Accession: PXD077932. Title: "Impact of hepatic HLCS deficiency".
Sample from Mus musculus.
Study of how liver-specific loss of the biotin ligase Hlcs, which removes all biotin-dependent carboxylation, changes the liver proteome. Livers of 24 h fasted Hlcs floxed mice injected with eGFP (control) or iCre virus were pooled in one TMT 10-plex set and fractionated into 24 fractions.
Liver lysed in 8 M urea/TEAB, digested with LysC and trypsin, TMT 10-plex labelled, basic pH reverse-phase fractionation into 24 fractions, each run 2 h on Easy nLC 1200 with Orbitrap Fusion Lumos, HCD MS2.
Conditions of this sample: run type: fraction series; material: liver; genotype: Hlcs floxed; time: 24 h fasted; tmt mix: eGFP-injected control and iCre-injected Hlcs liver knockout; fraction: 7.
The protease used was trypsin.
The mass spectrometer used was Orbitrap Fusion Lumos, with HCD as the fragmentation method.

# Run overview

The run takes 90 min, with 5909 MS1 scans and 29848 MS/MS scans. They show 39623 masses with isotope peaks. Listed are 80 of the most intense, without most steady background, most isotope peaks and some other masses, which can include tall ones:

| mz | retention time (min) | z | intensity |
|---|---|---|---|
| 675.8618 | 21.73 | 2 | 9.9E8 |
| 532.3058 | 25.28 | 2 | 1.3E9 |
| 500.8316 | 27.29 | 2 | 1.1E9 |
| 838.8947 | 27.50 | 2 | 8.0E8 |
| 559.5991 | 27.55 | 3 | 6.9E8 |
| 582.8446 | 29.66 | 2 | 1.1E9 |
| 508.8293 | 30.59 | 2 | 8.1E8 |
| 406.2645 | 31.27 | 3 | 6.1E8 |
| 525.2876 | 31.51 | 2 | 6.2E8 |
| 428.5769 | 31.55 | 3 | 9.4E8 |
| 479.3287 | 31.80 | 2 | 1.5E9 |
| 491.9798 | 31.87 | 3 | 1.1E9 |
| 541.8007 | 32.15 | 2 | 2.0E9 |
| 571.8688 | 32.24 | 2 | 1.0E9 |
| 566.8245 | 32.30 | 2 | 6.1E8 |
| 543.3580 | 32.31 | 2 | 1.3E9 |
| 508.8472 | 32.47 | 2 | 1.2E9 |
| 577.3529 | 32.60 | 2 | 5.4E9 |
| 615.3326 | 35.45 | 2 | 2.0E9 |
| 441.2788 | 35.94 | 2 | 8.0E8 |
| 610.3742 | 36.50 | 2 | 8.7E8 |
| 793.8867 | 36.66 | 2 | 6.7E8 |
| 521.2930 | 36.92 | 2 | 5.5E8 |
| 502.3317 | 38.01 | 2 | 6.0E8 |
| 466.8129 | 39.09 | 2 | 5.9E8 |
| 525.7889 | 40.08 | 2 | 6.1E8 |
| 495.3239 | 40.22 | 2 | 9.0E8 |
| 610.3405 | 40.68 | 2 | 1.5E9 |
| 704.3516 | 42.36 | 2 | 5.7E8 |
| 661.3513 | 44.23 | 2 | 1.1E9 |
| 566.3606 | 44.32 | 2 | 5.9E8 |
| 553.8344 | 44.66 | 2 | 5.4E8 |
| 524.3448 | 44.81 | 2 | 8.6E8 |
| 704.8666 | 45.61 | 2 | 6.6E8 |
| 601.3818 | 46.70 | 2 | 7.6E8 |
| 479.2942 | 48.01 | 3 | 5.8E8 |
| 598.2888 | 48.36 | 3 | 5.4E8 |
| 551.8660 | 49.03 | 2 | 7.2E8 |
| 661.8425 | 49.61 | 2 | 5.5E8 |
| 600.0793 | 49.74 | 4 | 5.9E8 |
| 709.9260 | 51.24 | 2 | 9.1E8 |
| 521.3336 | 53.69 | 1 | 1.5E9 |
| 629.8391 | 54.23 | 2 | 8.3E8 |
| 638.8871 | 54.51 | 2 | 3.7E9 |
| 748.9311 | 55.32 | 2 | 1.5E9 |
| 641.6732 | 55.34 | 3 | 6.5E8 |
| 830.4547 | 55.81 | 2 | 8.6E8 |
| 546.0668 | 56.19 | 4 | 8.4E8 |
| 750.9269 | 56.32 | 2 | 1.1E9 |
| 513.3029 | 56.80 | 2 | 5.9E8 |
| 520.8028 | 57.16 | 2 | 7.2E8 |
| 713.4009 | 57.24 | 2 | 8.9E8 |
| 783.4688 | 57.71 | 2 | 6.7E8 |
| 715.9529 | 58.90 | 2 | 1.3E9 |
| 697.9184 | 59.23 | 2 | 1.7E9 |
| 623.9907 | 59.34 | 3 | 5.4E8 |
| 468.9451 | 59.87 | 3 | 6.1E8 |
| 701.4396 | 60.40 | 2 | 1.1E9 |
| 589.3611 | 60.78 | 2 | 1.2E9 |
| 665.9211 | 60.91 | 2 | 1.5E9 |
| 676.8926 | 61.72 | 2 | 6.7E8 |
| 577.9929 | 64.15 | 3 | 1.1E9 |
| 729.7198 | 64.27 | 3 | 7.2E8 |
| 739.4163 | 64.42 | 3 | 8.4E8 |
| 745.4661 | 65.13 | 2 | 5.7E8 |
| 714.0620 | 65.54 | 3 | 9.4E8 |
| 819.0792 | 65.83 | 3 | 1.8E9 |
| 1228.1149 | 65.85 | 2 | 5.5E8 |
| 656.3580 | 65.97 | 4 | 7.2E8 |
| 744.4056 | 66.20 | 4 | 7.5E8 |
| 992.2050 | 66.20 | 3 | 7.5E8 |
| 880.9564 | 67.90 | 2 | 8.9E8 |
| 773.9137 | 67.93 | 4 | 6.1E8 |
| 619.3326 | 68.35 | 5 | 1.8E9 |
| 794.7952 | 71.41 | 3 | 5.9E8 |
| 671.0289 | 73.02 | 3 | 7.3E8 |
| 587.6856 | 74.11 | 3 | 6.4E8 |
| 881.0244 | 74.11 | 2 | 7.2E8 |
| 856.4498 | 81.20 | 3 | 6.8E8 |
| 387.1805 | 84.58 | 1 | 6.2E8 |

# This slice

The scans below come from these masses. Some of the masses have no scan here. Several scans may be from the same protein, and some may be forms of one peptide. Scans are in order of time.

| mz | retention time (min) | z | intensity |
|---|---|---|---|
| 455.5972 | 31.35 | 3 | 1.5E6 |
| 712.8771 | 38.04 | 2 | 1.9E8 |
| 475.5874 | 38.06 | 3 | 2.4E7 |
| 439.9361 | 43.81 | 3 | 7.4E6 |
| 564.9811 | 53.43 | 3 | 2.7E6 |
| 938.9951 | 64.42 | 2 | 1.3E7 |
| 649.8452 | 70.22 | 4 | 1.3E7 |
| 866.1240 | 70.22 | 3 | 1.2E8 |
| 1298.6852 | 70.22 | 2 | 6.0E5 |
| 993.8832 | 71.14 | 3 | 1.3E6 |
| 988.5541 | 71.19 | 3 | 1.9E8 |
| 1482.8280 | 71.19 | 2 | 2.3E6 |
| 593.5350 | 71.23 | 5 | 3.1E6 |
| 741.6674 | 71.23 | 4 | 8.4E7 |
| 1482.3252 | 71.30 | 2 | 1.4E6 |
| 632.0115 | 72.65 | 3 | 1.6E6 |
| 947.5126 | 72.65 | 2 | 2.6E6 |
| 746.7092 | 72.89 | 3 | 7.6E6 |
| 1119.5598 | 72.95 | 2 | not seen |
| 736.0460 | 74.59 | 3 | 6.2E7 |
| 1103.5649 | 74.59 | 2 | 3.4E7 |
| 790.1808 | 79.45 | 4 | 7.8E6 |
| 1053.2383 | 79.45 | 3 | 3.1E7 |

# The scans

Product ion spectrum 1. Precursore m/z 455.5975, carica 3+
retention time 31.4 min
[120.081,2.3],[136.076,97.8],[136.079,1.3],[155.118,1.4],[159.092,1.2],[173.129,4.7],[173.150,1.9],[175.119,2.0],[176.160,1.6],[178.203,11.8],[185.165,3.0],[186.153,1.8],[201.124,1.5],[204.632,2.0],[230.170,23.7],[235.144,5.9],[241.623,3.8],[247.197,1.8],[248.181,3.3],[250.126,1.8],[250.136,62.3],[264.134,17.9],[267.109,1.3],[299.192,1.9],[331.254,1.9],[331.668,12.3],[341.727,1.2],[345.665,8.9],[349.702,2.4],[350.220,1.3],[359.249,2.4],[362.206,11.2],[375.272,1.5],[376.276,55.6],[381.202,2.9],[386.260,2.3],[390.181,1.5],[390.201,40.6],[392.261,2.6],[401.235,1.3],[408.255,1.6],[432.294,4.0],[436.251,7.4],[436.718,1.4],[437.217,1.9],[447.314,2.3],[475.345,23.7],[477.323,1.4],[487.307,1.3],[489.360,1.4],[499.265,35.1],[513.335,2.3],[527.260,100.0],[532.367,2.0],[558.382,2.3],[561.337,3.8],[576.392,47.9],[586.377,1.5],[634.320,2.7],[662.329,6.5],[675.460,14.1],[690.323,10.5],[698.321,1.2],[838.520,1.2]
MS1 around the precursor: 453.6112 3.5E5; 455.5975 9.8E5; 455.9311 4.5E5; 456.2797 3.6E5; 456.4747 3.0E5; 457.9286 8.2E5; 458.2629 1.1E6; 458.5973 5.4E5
Matched peaks: {"376.28": "y1", "475.35": "y2", "576.39": "y3", "675.46": "y4", "838.52": "y5", "390.20": "b1", "527.26": "b2", "264.13": "b2++", "690.32": "b3", "345.67": "b3++", "359.25": "y1-NH3", "558.38": "y3-H2O", "436.72": "b5-H2O++", "362.21": "a1", "499.27": "a2", "662.33": "a3", "173.13": "int VT-CO", "201.12": "int VT", "136.08": "imm(Y)", "230.17": "whole tag"}
ID: [+229.1629]-C[+57.0215]HYVTVK[+229.1629]
Chance of being right: 99%
Protein: Peroxisomal acyl-coenzyme A oxidase 1 (Acox1, Q9R0H0)

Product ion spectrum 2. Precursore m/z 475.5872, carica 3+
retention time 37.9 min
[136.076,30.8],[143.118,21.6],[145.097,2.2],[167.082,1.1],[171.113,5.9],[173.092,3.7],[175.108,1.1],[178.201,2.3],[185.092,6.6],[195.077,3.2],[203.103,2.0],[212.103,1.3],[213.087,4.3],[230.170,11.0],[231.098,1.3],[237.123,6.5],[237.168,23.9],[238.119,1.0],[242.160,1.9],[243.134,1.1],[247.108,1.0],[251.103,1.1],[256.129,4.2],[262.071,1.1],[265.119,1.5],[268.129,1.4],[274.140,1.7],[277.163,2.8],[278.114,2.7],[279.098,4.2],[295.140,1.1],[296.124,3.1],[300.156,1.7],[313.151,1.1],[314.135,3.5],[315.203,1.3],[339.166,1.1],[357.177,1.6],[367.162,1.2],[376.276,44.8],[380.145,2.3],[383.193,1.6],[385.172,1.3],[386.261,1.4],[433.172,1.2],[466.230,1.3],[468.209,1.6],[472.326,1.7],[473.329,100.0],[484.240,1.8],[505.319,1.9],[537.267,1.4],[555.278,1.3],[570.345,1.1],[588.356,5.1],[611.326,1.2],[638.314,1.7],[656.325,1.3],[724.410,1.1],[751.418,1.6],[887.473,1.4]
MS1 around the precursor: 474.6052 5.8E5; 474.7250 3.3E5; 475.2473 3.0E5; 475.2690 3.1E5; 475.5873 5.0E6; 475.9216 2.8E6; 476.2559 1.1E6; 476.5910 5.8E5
Matched peaks: {"376.28": "y1", "473.33": "y2", "237.17": "y2++", "588.36": "y3", "751.42": "y4", "171.11": "b2", "300.16": "b3", "570.35": "y3-H2O", "383.19": "b4-H2O", "484.24": "b5-H2O", "555.28": "b6-H2O", "656.33": "b7-H2O", "143.12": "a2", "145.10": "int TA-CO", "173.09": "int TA", "175.11": "int TT-CO", "185.09": "int DP-CO", "203.10": "int TT", "213.09": "int DP", "231.10": "int ET", "237.12": "int TY-CO", "243.13": "int LE", "247.11": "int TY-H2O", "251.10": "int YD-CO", "256.13": "int TTA-H2O", "265.12": "int TY", "274.14": "int TTA", "279.10": "int YD", "380.15": "int TYD", "136.08": "imm(Y)", "230.17": "whole tag"}
ID: GLETTATYDPK[+229.1629]
Chance of being right: 99%
Protein: Peroxisomal acyl-coenzyme A oxidase 1 (Acox1, Q9R0H0)

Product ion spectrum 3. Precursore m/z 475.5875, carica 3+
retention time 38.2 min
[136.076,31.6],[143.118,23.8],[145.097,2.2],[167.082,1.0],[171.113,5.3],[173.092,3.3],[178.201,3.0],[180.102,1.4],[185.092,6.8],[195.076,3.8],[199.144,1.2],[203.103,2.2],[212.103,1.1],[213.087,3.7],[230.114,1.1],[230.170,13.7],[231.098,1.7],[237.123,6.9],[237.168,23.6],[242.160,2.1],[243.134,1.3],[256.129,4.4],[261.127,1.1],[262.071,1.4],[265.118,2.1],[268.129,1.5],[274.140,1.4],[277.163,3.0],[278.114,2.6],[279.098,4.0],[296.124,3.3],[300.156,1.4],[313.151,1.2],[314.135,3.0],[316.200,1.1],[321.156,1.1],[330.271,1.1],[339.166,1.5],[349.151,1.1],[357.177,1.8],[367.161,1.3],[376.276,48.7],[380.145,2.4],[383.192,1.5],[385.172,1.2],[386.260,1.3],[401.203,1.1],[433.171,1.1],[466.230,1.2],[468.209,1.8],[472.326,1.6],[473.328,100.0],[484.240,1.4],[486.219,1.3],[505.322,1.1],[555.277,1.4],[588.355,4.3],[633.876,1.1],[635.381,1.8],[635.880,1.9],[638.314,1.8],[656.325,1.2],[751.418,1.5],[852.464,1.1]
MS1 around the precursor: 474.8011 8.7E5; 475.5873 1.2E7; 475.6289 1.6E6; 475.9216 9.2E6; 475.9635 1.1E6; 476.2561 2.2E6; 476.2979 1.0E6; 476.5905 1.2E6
Same precursor as scan 2 and at about the same time. The peaks in common include scan 2's b2, b3, y1, y2, y2++, y3 and y4.
Matched peaks: {"376.28": "y1", "473.33": "y2", "237.17": "y2++", "588.36": "y3", "751.42": "y4", "852.46": "y5", "171.11": "b2", "300.16": "b3", "401.20": "b4", "383.19": "b4-H2O", "484.24": "b5-H2O", "555.28": "b6-H2O", "656.33": "b7-H2O", "143.12": "a2", "145.10": "int TA-CO", "173.09": "int TA", "185.09": "int DP-CO", "203.10": "int TT", "213.09": "int DP", "231.10": "int ET", "237.12": "int TY-CO", "243.13": "int LE", "256.13": "int TTA-H2O", "265.12": "int TY", "274.14": "int TTA", "279.10": "int YD", "380.15": "int TYD", "136.08": "imm(Y)", "230.17": "whole tag"}
ID: GLETTATYDPK[+229.1629]
Chance of being right: 99%
Protein: Peroxisomal acyl-coenzyme A oxidase 1 (Acox1, Q9R0H0)

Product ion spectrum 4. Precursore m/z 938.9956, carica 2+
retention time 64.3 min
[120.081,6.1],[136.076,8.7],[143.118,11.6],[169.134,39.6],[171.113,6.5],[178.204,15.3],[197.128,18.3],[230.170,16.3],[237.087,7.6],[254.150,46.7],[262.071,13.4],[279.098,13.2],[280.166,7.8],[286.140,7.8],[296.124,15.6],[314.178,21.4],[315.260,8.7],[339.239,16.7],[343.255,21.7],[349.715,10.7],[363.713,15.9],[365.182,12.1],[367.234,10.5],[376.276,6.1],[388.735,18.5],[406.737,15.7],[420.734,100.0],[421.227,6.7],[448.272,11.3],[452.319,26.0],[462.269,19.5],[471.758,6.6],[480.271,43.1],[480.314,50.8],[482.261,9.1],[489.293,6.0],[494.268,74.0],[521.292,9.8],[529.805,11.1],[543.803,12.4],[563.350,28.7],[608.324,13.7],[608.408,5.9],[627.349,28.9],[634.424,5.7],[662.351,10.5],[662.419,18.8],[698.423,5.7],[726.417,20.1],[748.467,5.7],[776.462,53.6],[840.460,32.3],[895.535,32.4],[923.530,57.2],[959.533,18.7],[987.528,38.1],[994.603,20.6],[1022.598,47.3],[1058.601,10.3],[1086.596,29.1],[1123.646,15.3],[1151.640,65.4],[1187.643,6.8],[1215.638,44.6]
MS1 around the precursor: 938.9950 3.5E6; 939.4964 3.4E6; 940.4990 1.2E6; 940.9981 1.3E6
Matched peaks: {"296.12": "y2", "662.35": "y6", "343.26": "b1", "480.31": "b2", "627.35": "b3", "726.42": "b4", "840.46": "b5", "987.53": "b6", "1086.60": "b7", "543.80": "b7++", "1215.64": "b8", "608.32": "b8++", "279.10": "y2-NH3", "563.35": "b3-CH4SO", "662.42": "b4-CH4SO", "776.46": "b5-CH4SO", "923.53": "b6-CH4SO", "1022.60": "b7-CH4SO", "1151.64": "b8-CH4SO", "315.26": "a1", "452.32": "a2", "698.42": "a4", "959.53": "a6", "1058.60": "a7", "1187.64": "a8", "254.15": "int PVG", "367.23": "int PVGL", "120.08": "imm(F)", "136.08": "imm(Y)", "230.17": "whole tag"}
ID: [+229.1629]-LHM[+15.9949]VNFVEPVGLNY
Chance of being right: 99%
Protein: Peroxisomal acyl-coenzyme A oxidase 1 (Acox1, Q9R0H0)

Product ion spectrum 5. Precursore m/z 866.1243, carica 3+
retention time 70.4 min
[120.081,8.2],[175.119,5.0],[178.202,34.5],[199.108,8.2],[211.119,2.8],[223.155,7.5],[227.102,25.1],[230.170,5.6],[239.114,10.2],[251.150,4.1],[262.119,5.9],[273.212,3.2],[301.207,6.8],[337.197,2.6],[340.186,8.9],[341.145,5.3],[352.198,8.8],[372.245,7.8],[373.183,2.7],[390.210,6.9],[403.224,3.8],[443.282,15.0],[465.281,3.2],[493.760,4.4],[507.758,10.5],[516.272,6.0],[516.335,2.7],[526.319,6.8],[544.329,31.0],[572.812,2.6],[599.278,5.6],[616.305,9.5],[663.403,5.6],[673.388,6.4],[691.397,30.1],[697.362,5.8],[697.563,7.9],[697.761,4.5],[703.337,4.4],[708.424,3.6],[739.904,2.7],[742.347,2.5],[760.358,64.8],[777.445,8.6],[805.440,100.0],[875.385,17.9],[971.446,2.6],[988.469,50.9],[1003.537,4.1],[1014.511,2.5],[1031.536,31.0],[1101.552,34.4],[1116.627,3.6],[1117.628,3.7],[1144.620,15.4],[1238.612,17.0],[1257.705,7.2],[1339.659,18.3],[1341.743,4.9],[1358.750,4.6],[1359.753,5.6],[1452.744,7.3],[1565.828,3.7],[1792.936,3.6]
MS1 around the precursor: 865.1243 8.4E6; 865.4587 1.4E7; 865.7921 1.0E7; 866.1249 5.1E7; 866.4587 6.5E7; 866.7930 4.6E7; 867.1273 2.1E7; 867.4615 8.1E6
Matched peaks: {"175.12": "y1", "390.21": "y3", "616.31": "y5", "703.34": "y6", "760.36": "y7", "875.39": "y8", "988.47": "y9", "1101.55": "y10", "1238.61": "y11", "1339.66": "y12", "1452.74": "y13", "1565.83": "y14", "301.21": "b1", "372.25": "b2", "443.28": "b3", "544.33": "b4", "691.40": "b5", "805.44": "b6", "1031.54": "b8", "1144.62": "b9", "1257.71": "b10", "1358.75": "b11", "373.18": "y3-NH3", "599.28": "y5-NH3", "742.35": "y7-H2O", "971.45": "y9-NH3", "526.32": "b4-H2O", "673.39": "b5-H2O", "1014.51": "b8-NH3", "273.21": "a1", "516.34": "a4", "663.40": "a5", "777.45": "a6", "1003.54": "a8", "1116.63": "a9", "199.11": "int PE-CO", "211.12": "int TH-CO", "223.16": "int HI-CO", "227.10": "int PE", "239.11": "int TH", "251.15": "int HI", "262.12": "int FN", "340.19": "int PEL", "341.15": "int NPE", "352.20": "int ITH", "465.28": "int LITH", "120.08": "imm(F)", "230.17": "whole tag", "1117.63": "a9 iso1", "1359.75": "b11 iso1"}
ID: [+229.1629]-AAATFNPELITHILDGSPENTR
Chance of being right: 99%
Protein: Peroxisomal acyl-coenzyme A oxidase 1 (Acox1, Q9R0H0)

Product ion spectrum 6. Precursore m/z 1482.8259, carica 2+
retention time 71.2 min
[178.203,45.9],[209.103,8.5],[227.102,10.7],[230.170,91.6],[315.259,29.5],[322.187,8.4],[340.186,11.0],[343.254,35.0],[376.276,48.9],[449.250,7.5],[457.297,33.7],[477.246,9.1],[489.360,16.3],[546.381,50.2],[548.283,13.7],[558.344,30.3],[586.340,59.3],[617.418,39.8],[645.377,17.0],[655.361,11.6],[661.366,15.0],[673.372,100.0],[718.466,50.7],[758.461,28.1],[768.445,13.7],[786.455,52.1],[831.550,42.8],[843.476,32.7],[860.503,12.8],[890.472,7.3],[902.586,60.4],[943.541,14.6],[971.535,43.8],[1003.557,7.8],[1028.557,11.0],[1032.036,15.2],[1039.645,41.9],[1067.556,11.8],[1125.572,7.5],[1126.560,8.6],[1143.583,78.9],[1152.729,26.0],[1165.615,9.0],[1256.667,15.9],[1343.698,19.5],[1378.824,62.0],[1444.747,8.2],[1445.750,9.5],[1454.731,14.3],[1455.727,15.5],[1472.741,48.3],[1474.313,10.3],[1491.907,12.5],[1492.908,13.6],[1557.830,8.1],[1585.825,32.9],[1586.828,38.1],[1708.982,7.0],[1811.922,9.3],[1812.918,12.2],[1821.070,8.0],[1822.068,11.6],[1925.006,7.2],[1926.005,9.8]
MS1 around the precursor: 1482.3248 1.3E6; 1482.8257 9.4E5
Matched peaks: {"376.28": "y1", "489.36": "y2", "546.38": "y3", "617.42": "y4", "718.47": "y5", "831.55": "y6", "902.59": "y7", "1039.65": "y8", "1152.73": "y9", "1378.82": "y11", "1491.91": "y12", "1821.07": "y15", "343.25": "b1", "457.30": "b2", "586.34": "b3", "673.37": "b4", "786.46": "b5", "843.48": "b6", "971.54": "b7", "1028.56": "b8", "1143.58": "b9", "1256.67": "b10", "1343.70": "b11", "1472.74": "b12", "1585.83": "b13", "1811.92": "b15", "1925.01": "b16", "655.36": "b4-H2O", "768.45": "b5-H2O", "1125.57": "b9-H2O", "1126.56": "b9-NH3", "1454.73": "b12-H2O", "1455.73": "b12-NH3", "1165.62": "b20-NH3++", "315.26": "a1", "558.34": "a3", "645.38": "a4", "758.46": "a5", "943.54": "a7", "1444.75": "a12", "1557.83": "a13", "209.10": "int HA", "227.10": "int PE", "322.19": "int LHA", "340.19": "int ELP", "477.25": "int PELH", "548.28": "int PELHA", "661.37": "int PELHAL", "230.17": "whole tag", "1445.75": "a12 iso1", "1492.91": "y12 iso1", "1586.83": "b13 iso1", "1812.92": "b15 iso1", "1822.07": "y15 iso1", "1926.01": "b16 iso1"}
ID: [+229.1629]-INESIGQGDLSELPELHALTAGLK[+229.1629] at M+1
Chance of being right: 99%
Protein: Peroxisomal acyl-coenzyme A oxidase 1 (Acox1, Q9R0H0)

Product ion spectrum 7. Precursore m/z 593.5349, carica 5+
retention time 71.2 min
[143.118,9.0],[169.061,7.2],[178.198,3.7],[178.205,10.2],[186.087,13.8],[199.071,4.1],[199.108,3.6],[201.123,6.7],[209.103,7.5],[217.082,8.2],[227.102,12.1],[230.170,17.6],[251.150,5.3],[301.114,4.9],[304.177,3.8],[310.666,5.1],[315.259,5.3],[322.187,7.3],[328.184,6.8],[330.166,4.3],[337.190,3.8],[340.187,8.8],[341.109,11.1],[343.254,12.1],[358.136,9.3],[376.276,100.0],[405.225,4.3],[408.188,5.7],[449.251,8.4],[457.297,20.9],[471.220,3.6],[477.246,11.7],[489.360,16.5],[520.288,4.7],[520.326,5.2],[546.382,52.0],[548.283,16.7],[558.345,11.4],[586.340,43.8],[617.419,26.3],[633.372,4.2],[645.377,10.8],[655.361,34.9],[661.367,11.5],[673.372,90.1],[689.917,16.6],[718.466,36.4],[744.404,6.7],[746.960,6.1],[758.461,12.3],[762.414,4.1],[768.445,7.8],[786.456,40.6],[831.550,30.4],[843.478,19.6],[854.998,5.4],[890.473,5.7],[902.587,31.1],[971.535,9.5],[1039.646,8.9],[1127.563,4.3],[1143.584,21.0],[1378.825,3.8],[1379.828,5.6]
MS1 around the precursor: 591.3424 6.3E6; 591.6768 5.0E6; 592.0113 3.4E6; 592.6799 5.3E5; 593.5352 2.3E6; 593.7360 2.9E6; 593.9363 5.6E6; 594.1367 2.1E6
Matched peaks: {"376.28": "y1", "489.36": "y2", "546.38": "y3", "617.42": "y4", "718.47": "y5", "831.55": "y6", "902.59": "y7", "1039.65": "y8", "520.33": "y8++", "1378.83": "y11", "689.92": "y11++", "343.25": "b1", "457.30": "b2", "586.34": "b3", "673.37": "b4", "786.46": "b5", "843.48": "b6", "971.54": "b7", "1143.58": "b9", "655.36": "b4-H2O", "768.45": "b5-H2O", "315.26": "a1", "558.35": "a3", "645.38": "a4", "758.46": "a5", "186.09": "int GQ", "199.07": "int ES-H2O", "199.11": "int PE-CO", "201.12": "int SI", "209.10": "int HA", "217.08": "int ES", "227.10": "int PE", "251.15": "int LH", "301.11": "int QGD", "322.19": "int LHA", "330.17": "int ESI", "340.19": "int ELP", "358.14": "int GQGD", "477.25": "int PELH", "548.28": "int PELHA", "661.37": "int PELHAL", "230.17": "whole tag", "1379.83": "y11 iso1"}
ID: [+229.1629]-INESIGQGDLSELPELHALTAGLK[+229.1629]
Chance of being right: 99%
Protein: Peroxisomal acyl-coenzyme A oxidase 1 (Acox1, Q9R0H0)

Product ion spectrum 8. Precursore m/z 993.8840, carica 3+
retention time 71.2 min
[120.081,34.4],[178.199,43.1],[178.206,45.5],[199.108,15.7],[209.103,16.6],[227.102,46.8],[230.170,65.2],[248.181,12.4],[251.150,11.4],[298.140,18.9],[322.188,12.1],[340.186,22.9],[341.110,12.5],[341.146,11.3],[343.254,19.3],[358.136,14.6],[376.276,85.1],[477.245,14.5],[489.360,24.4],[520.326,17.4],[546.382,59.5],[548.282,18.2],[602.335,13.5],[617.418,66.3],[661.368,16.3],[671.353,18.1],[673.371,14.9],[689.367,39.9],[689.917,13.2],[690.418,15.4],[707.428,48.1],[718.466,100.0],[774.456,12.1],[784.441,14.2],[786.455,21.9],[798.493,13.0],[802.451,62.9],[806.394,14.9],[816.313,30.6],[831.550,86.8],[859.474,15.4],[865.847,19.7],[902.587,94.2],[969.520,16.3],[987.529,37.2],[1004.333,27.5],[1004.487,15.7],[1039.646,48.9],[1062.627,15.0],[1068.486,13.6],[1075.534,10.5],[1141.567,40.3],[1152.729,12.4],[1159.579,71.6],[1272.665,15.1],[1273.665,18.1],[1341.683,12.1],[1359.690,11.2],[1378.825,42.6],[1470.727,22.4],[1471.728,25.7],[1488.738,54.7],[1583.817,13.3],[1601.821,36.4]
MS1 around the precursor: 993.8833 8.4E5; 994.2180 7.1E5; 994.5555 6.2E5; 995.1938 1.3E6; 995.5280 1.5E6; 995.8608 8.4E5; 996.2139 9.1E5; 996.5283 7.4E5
Matched peaks: no ion series assigned
ID: unidentified

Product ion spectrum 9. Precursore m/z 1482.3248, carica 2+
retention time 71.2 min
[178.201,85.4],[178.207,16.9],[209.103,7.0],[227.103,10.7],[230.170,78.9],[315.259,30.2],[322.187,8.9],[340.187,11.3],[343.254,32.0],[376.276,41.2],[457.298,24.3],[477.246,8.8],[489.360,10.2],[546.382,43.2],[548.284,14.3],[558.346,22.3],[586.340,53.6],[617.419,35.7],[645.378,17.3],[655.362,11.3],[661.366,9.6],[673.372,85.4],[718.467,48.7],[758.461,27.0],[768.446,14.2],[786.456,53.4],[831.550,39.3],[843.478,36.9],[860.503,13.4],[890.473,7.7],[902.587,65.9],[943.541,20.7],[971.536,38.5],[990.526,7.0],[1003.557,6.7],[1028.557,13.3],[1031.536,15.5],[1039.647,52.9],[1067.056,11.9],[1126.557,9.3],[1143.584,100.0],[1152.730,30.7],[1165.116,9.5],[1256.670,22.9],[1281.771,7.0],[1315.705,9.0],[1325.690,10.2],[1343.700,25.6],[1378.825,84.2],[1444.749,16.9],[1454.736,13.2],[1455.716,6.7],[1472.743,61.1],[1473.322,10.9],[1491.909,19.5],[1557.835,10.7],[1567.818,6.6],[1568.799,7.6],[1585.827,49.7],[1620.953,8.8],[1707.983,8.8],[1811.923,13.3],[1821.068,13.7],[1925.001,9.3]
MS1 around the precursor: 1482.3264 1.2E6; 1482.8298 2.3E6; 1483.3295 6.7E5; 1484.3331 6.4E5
The same neutral mass as scan 7, in a different charge state and at about the same time. The peaks in common include scan 7's y2, y3, y4, y5, y6, y7, y8 and y11.
Matched peaks: {"376.28": "y1", "489.36": "y2", "546.38": "y3", "617.42": "y4", "718.47": "y5", "831.55": "y6", "902.59": "y7", "1039.65": "y8", "1152.73": "y9", "1281.77": "y10", "1378.83": "y11", "1491.91": "y12", "1620.95": "y13", "1707.98": "y14", "1821.07": "y15", "343.25": "b1", "457.30": "b2", "586.34": "b3", "673.37": "b4", "786.46": "b5", "843.48": "b6", "971.54": "b7", "1028.56": "b8", "1143.58": "b9", "1256.67": "b10", "1343.70": "b11", "1472.74": "b12", "1585.83": "b13", "1811.92": "b15", "1925.00": "b16", "1031.54": "b17++", "1067.06": "b18++", "655.36": "b4-H2O", "768.45": "b5-H2O", "1126.56": "b9-NH3", "1325.69": "b11-H2O", "1454.74": "b12-H2O", "1455.72": "b12-NH3", "1567.82": "b13-H2O", "1568.80": "b13-NH3", "1165.12": "b20-H2O++", "315.26": "a1", "558.35": "a3", "645.38": "a4", "758.46": "a5", "943.54": "a7", "1315.71": "a11", "1444.75": "a12", "1557.84": "a13", "1473.32": "precursor-H2O++", "209.10": "int HA", "227.10": "int PE", "322.19": "int LHA", "340.19": "int ELP", "477.25": "int PELH", "548.28": "int PELHA", "661.37": "int PELHAL", "230.17": "whole tag"}
ID: [+229.1629]-INESIGQGDLSELPELHALTAGLK[+229.1629]
Chance of being right: 99%
Protein: Peroxisomal acyl-coenzyme A oxidase 1 (Acox1, Q9R0H0)

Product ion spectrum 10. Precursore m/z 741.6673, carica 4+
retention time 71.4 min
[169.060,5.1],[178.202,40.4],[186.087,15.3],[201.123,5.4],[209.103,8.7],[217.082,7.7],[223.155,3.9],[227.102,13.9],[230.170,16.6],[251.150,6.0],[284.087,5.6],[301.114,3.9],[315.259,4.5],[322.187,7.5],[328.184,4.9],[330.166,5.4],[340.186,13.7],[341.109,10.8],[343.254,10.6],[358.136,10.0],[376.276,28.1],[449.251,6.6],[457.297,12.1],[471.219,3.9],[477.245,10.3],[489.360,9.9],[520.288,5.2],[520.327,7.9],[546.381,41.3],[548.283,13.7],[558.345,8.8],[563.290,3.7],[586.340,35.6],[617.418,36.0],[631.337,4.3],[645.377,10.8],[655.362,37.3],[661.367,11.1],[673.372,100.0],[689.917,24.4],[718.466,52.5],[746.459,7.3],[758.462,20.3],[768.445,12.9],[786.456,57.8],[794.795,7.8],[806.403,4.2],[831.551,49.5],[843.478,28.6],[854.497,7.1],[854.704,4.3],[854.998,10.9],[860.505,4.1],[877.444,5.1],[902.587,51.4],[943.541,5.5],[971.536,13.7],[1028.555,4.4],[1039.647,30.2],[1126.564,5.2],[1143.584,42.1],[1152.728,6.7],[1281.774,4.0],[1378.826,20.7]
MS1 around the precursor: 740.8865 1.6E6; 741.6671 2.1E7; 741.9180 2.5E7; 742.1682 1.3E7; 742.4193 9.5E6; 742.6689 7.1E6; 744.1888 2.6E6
The same neutral mass as scan 7, in a different charge state and at about the same time. The peaks in common include scan 7's y4, y5, y6, y7, y8, y8++, y11 and y11++.
Matched peaks: {"376.28": "y1", "489.36": "y2", "546.38": "y3", "617.42": "y4", "718.47": "y5", "831.55": "y6", "902.59": "y7", "1039.65": "y8", "520.33": "y8++", "1152.73": "y9", "1281.77": "y10", "1378.83": "y11", "689.92": "y11++", "746.46": "y12++", "854.50": "y14++", "343.25": "b1", "457.30": "b2", "586.34": "b3", "673.37": "b4", "786.46": "b5", "843.48": "b6", "971.54": "b7", "1028.56": "b8", "1143.58": "b9", "655.36": "b4-H2O", "768.45": "b5-H2O", "1126.56": "b9-NH3", "315.26": "a1", "558.35": "a3", "645.38": "a4", "758.46": "a5", "943.54": "a7", "186.09": "int GQ", "201.12": "int SI", "209.10": "int HA", "217.08": "int ES", "223.16": "int LH-CO", "227.10": "int PE", "251.15": "int LH", "301.11": "int QGD", "322.19": "int LHA", "330.17": "int ESI", "340.19": "int ELP", "358.14": "int GQGD", "477.25": "int PELH", "548.28": "int PELHA", "661.37": "int PELHAL", "230.17": "whole tag", "855.00": "y14++ iso1"}
ID: [+229.1629]-INESIGQGDLSELPELHALTAGLK[+229.1629]
Chance of being right: 99%
Protein: Peroxisomal acyl-coenzyme A oxidase 1 (Acox1, Q9R0H0)

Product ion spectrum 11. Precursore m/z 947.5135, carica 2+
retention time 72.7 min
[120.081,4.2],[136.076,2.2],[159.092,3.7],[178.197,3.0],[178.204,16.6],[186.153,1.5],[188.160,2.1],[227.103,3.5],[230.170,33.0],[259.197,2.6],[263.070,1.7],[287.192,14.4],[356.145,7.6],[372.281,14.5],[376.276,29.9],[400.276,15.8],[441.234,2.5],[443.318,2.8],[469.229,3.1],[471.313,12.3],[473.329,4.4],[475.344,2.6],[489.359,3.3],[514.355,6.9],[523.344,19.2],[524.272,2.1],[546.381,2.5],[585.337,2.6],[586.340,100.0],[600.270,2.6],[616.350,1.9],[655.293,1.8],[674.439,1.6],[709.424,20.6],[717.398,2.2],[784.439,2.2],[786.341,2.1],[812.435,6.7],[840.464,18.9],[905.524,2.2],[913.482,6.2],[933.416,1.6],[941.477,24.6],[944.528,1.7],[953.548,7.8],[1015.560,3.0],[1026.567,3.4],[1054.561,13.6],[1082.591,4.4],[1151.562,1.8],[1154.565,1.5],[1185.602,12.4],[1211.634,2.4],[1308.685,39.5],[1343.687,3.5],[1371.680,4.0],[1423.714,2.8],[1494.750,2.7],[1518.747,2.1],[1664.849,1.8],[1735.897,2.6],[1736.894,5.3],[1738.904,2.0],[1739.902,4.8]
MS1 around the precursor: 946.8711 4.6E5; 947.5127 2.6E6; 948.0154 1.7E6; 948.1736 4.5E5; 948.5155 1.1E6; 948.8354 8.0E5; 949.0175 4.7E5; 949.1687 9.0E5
Matched peaks: {"376.28": "y1", "523.34": "y2", "709.42": "y3", "840.46": "y4", "953.55": "y5", "1082.59": "y6", "1211.63": "y7", "1308.69": "y8", "1423.71": "y9", "1494.75": "y10", "287.19": "b1", "400.28": "b2", "471.31": "b3", "586.34": "b4", "812.44": "b6", "941.48": "b7", "1054.56": "b8", "1185.60": "b9", "1371.68": "b10", "1518.75": "b11", "259.20": "a1", "372.28": "a2", "443.32": "a3", "784.44": "a6", "913.48": "a7", "1026.57": "a8", "1343.69": "a10", "227.10": "int PE", "356.15": "int PEE", "469.23": "int PEEI", "600.27": "int PEEIM", "120.08": "imm(F)", "159.09": "imm(W)", "230.17": "whole tag"}
ID: [+229.1629]-GIADPEEIMWFK[+229.1629]
Chance of being right: 99%
Protein: Peroxisomal acyl-coenzyme A oxidase 1 (Acox1, Q9R0H0)

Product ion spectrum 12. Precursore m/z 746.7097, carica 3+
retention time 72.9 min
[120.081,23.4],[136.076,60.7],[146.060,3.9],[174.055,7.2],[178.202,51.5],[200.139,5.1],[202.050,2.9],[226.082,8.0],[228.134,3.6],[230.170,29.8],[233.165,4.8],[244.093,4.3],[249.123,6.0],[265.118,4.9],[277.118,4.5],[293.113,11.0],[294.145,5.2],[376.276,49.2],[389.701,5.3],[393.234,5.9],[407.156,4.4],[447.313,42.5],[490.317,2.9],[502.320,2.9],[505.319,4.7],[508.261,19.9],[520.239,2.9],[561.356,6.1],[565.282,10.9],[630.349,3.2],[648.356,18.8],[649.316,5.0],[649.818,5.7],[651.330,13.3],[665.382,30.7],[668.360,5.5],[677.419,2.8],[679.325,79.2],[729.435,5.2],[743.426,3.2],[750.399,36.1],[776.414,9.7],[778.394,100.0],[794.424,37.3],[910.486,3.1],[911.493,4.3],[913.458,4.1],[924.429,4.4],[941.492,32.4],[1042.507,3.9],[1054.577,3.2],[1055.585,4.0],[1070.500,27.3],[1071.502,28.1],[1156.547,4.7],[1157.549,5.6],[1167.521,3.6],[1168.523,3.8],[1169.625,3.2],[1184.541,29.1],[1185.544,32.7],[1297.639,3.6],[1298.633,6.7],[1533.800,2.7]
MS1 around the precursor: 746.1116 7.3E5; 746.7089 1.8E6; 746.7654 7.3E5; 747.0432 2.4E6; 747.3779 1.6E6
Matched peaks: {"376.28": "y1", "447.31": "y2", "665.38": "y3", "794.42": "y4", "941.49": "y5", "1054.58": "y6", "393.23": "b1", "508.26": "b2", "565.28": "b3", "679.33": "b4", "778.39": "b5", "1070.50": "b7", "1184.54": "b8", "648.36": "y3-NH3", "776.41": "y4-H2O", "924.43": "b6-NH3", "1167.52": "b8-NH3", "651.33": "a4", "750.40": "a5", "1042.51": "a7", "1156.55": "a8", "200.14": "int NL-CO", "226.08": "int EN-H2O", "228.13": "int NL", "244.09": "int EN", "249.12": "int FE-CO", "265.12": "int YE-CO", "277.12": "int FE", "293.11": "int YE", "407.16": "int YEN", "520.24": "int YENL", "120.08": "imm(F)", "136.08": "imm(Y)", "230.17": "whole tag", "1055.59": "y6 iso1", "1071.50": "b7 iso1", "1157.55": "a8 iso1", "1168.52": "b8-NH3 iso1", "1185.54": "b8 iso1"}
ID: [+229.1629]-YDGNVYENLFEW[+31.9898]AK[+229.1629]
Chance of being right: 90%
Protein: Peroxisomal acyl-coenzyme A oxidase 1 (Acox1, Q9R0H0)

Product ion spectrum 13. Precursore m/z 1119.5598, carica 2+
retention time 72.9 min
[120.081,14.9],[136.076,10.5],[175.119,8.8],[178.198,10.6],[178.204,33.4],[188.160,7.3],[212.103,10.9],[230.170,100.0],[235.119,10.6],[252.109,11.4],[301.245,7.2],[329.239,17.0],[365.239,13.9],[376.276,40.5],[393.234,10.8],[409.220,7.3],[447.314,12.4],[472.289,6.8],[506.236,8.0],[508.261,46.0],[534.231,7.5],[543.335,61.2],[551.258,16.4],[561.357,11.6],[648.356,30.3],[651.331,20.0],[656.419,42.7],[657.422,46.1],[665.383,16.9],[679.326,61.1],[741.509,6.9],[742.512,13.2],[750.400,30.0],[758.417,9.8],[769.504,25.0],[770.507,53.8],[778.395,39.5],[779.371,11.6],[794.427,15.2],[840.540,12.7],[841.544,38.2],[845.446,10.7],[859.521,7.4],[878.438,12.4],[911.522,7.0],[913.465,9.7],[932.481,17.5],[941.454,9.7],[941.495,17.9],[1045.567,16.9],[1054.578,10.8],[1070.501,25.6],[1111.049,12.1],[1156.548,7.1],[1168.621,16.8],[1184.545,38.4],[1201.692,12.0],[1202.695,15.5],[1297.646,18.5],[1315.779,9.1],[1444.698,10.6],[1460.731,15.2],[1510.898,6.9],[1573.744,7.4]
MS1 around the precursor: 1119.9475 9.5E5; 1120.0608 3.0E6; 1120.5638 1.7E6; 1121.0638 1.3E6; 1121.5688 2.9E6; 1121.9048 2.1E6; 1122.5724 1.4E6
Same neutral mass as scan 12, in a different charge state and at about the same time. Recurring here: that scan's b7, b8, y1, y2, y3, y4, y5 and y6.
Matched peaks: {"376.28": "y1", "447.31": "y2", "665.38": "y3", "794.43": "y4", "941.50": "y5", "1054.58": "y6", "1168.62": "y7", "1460.73": "y9", "393.23": "b1", "508.26": "b2", "679.33": "b4", "778.40": "b5", "941.45": "b6", "1070.50": "b7", "1184.55": "b8", "1444.70": "b10", "1573.74": "b11", "648.36": "y3-NH3", "365.24": "a1", "651.33": "a4", "750.40": "a5", "913.47": "a6", "1156.55": "a8", "1111.05": "precursor-NH3++", "120.08": "imm(F)", "136.08": "imm(Y)", "230.17": "whole tag"}
ID: [+229.1629]-YDGNVYENLFEW[+31.9898]AK[+229.1629]
Chance of being right: 90%
Protein: Peroxisomal acyl-coenzyme A oxidase 1 (Acox1, Q9R0H0)

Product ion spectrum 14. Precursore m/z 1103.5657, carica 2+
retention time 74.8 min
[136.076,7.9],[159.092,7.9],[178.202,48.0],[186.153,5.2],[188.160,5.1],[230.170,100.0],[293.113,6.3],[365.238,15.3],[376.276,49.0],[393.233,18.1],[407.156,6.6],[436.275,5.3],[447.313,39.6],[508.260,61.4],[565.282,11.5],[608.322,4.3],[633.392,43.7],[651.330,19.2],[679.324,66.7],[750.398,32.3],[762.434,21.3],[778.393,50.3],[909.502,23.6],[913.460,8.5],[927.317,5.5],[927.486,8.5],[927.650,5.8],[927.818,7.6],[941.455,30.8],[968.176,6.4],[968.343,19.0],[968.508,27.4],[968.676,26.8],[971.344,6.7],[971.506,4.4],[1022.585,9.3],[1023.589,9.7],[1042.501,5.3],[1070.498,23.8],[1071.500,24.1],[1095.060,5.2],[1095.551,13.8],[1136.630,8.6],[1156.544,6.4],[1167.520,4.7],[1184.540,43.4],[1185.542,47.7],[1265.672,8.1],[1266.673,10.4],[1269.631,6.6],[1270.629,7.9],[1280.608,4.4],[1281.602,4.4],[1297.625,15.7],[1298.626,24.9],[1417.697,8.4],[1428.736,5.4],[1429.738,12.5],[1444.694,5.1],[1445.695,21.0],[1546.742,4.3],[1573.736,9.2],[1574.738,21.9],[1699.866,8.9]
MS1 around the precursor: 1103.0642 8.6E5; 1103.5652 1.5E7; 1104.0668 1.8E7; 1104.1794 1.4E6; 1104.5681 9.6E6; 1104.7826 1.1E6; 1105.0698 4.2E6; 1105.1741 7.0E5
Relative to scan 13, the neutral mass is about 31.99 Da lighter. Recurring here: that scan's b5, b6, b7, b8, b10, b11, y1 and y2. Shifted by that mass: scan 13's y3 to 633.39, y4 to 762.43, y5 to 909.50, y6 to 1022.59, y7 to 1136.63.
Matched peaks: {"376.28": "y1", "447.31": "y2", "633.39": "y3", "762.43": "y4", "909.50": "y5", "1022.59": "y6", "1136.63": "y7", "1265.67": "y8", "1428.74": "y9", "393.23": "b1", "508.26": "b2", "565.28": "b3", "679.32": "b4", "778.39": "b5", "941.46": "b6", "1070.50": "b7", "1184.54": "b8", "1297.63": "b9", "1444.69": "b10", "1573.74": "b11", "1167.52": "b8-NH3", "1280.61": "b9-NH3", "365.24": "a1", "651.33": "a4", "750.40": "a5", "913.46": "a6", "1042.50": "a7", "1156.54": "a8", "1269.63": "a9", "1095.06": "precursor-NH3++", "293.11": "int YE", "407.16": "int YEN", "136.08": "imm(Y)", "159.09": "imm(W)", "230.17": "whole tag", "1023.59": "y6 iso1", "1071.50": "b7 iso1", "1185.54": "b8 iso1", "1266.67": "y8 iso1", "1270.63": "a9 iso1", "1281.60": "b9-NH3 iso1", "1298.63": "b9 iso1"}
ID: [+229.1629]-YDGNVYENLFEWAK[+229.1629]
Chance of being right: 99%
Protein: Peroxisomal acyl-coenzyme A oxidase 1 (Acox1, Q9R0H0)

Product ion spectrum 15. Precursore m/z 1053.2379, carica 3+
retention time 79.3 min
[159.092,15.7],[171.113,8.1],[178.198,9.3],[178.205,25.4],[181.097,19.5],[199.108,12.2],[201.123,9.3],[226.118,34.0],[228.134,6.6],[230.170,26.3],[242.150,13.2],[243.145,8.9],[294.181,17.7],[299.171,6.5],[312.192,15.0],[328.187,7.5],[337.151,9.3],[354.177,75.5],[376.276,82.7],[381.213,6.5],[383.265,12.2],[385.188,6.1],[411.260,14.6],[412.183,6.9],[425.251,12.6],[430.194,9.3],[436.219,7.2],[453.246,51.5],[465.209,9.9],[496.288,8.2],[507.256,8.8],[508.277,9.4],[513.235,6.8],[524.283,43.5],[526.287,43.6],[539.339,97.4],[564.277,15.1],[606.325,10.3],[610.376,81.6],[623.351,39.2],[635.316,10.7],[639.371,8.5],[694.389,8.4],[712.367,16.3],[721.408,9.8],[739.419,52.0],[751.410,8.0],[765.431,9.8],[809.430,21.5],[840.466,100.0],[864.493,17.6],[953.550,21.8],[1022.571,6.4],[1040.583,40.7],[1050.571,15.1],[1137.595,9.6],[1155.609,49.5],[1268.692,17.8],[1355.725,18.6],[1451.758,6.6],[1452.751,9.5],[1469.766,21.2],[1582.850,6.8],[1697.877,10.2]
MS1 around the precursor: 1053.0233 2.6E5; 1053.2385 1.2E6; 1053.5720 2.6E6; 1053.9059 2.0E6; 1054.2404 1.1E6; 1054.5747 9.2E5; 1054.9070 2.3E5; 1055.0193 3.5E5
Matched peaks: {"376.28": "y1", "539.34": "y2", "610.38": "y3", "739.42": "y4", "840.47": "y5", "953.55": "y6", "1040.58": "y7", "1155.61": "y8", "1268.69": "y9", "1355.73": "y10", "1469.77": "y11", "1582.85": "y12", "1697.88": "y13", "242.15": "b2", "694.39": "b6", "765.43": "b7", "864.49": "b8", "1050.57": "b9", "721.41": "y4-H2O", "1022.57": "y7-H2O", "1137.60": "y8-H2O", "1451.76": "y11-H2O", "1452.75": "y11-NH3", "171.11": "int VA", "181.10": "int PT-H2O", "199.11": "int PT", "201.12": "int SL", "226.12": "int QP", "228.13": "int QV", "294.18": "int PTL-H2O", "299.17": "int QVA", "312.19": "int PTL", "328.19": "int LVD", "354.18": "int QPQ", "385.19": "int WPT", "411.26": "int PTLV", "430.19": "int DINS", "453.25": "int PQQV", "524.28": "int PQQVA", "526.29": "int PTLVD", "623.35": "int PQQVAV", "639.37": "int PTLVDI", "159.09": "imm(W)", "230.17": "whole tag"}
ID: IQPQQVAVWPTLVDINSLDSLTEAYK[+229.1629]
Chance of being right: 99%
Protein: Peroxisomal acyl-coenzyme A oxidase 1 (Acox1, Q9R0H0)

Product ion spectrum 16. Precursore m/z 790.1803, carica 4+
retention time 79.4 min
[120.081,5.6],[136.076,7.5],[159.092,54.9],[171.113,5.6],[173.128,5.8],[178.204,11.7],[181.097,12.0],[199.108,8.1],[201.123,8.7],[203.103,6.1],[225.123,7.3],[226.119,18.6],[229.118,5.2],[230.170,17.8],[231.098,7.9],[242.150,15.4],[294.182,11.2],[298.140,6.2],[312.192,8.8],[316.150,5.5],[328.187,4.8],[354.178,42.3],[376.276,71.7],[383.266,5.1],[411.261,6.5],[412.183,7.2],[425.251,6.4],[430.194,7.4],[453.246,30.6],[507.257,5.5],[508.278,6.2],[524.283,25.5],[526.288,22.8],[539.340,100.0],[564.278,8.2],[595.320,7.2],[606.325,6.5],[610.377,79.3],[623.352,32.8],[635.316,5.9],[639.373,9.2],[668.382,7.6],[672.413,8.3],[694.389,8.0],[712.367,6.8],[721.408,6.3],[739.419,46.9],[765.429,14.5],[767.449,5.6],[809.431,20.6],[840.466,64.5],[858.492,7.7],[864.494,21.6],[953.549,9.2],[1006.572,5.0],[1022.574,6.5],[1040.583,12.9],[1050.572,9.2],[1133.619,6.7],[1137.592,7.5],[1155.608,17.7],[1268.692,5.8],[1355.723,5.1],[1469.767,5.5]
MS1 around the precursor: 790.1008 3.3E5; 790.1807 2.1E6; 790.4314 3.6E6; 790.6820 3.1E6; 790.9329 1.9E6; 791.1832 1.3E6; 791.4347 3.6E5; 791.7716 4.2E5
Same neutral mass as scan 15, at another charge and at about the same time. Shared peaks include scan 15's y4, y5, y6, y7, y8, y9, y10 and y11.
Matched peaks: {"376.28": "y1", "539.34": "y2", "610.38": "y3", "739.42": "y4", "840.47": "y5", "953.55": "y6", "1040.58": "y7", "1155.61": "y8", "1268.69": "y9", "1355.72": "y10", "1469.77": "y11", "242.15": "b2", "595.32": "b5", "694.39": "b6", "765.43": "b7", "864.49": "b8", "1050.57": "b9", "721.41": "y4-H2O", "1022.57": "y7-H2O", "1137.59": "y8-H2O", "225.12": "b2-NH3", "171.11": "int VA", "173.13": "int SL-CO", "181.10": "int PT-H2O", "199.11": "int PT", "201.12": "int SL", "203.10": "int TE-CO", "226.12": "int QP", "229.12": "int DI", "231.10": "int TE", "294.18": "int PTL-H2O", "298.14": "int SLD-H2O", "312.19": "int PTL", "316.15": "int SLD", "328.19": "int LVD", "354.18": "int QPQ", "411.26": "int PTLV", "430.19": "int DINS", "453.25": "int PQQV", "524.28": "int PQQVA", "526.29": "int PTLVD", "623.35": "int PQQVAV", "639.37": "int PTLVDI", "136.08": "imm(Y)", "159.09": "imm(W)", "230.17": "whole tag"}
ID: IQPQQVAVWPTLVDINSLDSLTEAYK[+229.1629]
Chance of being right: 99%
Protein: Peroxisomal acyl-coenzyme A oxidase 1 (Acox1, Q9R0H0)

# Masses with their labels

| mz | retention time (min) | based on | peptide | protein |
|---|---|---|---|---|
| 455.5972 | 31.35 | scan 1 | [+229.1629]-C[+57.0215]HYVTVK[+229.1629] | Acox1 |
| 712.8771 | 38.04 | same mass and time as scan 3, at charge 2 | GLETTATYDPK[+229.1629] | Acox1 |
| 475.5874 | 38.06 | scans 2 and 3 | GLETTATYDPK[+229.1629] | Acox1 |
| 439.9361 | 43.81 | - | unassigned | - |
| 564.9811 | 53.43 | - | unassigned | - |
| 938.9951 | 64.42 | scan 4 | [+229.1629]-LHM[+15.9949]VNFVEPVGLNY | Acox1 |
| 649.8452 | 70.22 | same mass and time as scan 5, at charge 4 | [+229.1629]-AAATFNPELITHILDGSPENTR | Acox1 |
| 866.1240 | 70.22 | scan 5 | [+229.1629]-AAATFNPELITHILDGSPENTR | Acox1 |
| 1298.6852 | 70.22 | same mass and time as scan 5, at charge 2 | [+229.1629]-AAATFNPELITHILDGSPENTR | Acox1 |
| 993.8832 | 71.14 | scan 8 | unassigned | - |
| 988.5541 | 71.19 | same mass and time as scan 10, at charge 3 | [+229.1629]-INESIGQGDLSELPELHALTAGLK[+229.1629] | Acox1 |
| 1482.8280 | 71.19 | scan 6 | [+229.1629]-INESIGQGDLSELPELHALTAGLK[+229.1629] at M+1 | Acox1 |
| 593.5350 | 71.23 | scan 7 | [+229.1629]-INESIGQGDLSELPELHALTAGLK[+229.1629] | Acox1 |
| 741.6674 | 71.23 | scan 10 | [+229.1629]-INESIGQGDLSELPELHALTAGLK[+229.1629] | Acox1 |
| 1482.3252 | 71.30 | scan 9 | [+229.1629]-INESIGQGDLSELPELHALTAGLK[+229.1629] | Acox1 |
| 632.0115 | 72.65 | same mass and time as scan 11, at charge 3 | [+229.1629]-GIADPEEIMWFK[+229.1629] | Acox1 |
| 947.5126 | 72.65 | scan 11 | [+229.1629]-GIADPEEIMWFK[+229.1629] | Acox1 |
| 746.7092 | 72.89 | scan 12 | [+229.1629]-YDGNVYENLFEW[+31.9898]AK[+229.1629] | Acox1 |
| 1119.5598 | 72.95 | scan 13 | [+229.1629]-YDGNVYENLFEW[+31.9898]AK[+229.1629] | Acox1 |
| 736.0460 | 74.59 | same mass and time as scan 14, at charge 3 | [+229.1629]-YDGNVYENLFEWAK[+229.1629] | Acox1 |
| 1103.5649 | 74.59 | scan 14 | [+229.1629]-YDGNVYENLFEWAK[+229.1629] | Acox1 |
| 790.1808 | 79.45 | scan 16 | IQPQQVAVWPTLVDINSLDSLTEAYK[+229.1629] | Acox1 |
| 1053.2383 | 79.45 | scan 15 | IQPQQVAVWPTLVDINSLDSLTEAYK[+229.1629] | Acox1 |

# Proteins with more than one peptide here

- Scans 1, 2, 3, 4, 5, 6, 7, 9, 10, 11, 12, 13, 14, 15 and 16: 8 peptides of Peroxisomal acyl-coenzyme A oxidase 1 (Acox1, Q9R0H0). These scans cover residues 10-31, 78-89, 91-104, 149-159, 355-378, 463-488, 531-537 and 624-637 of its 661 residues.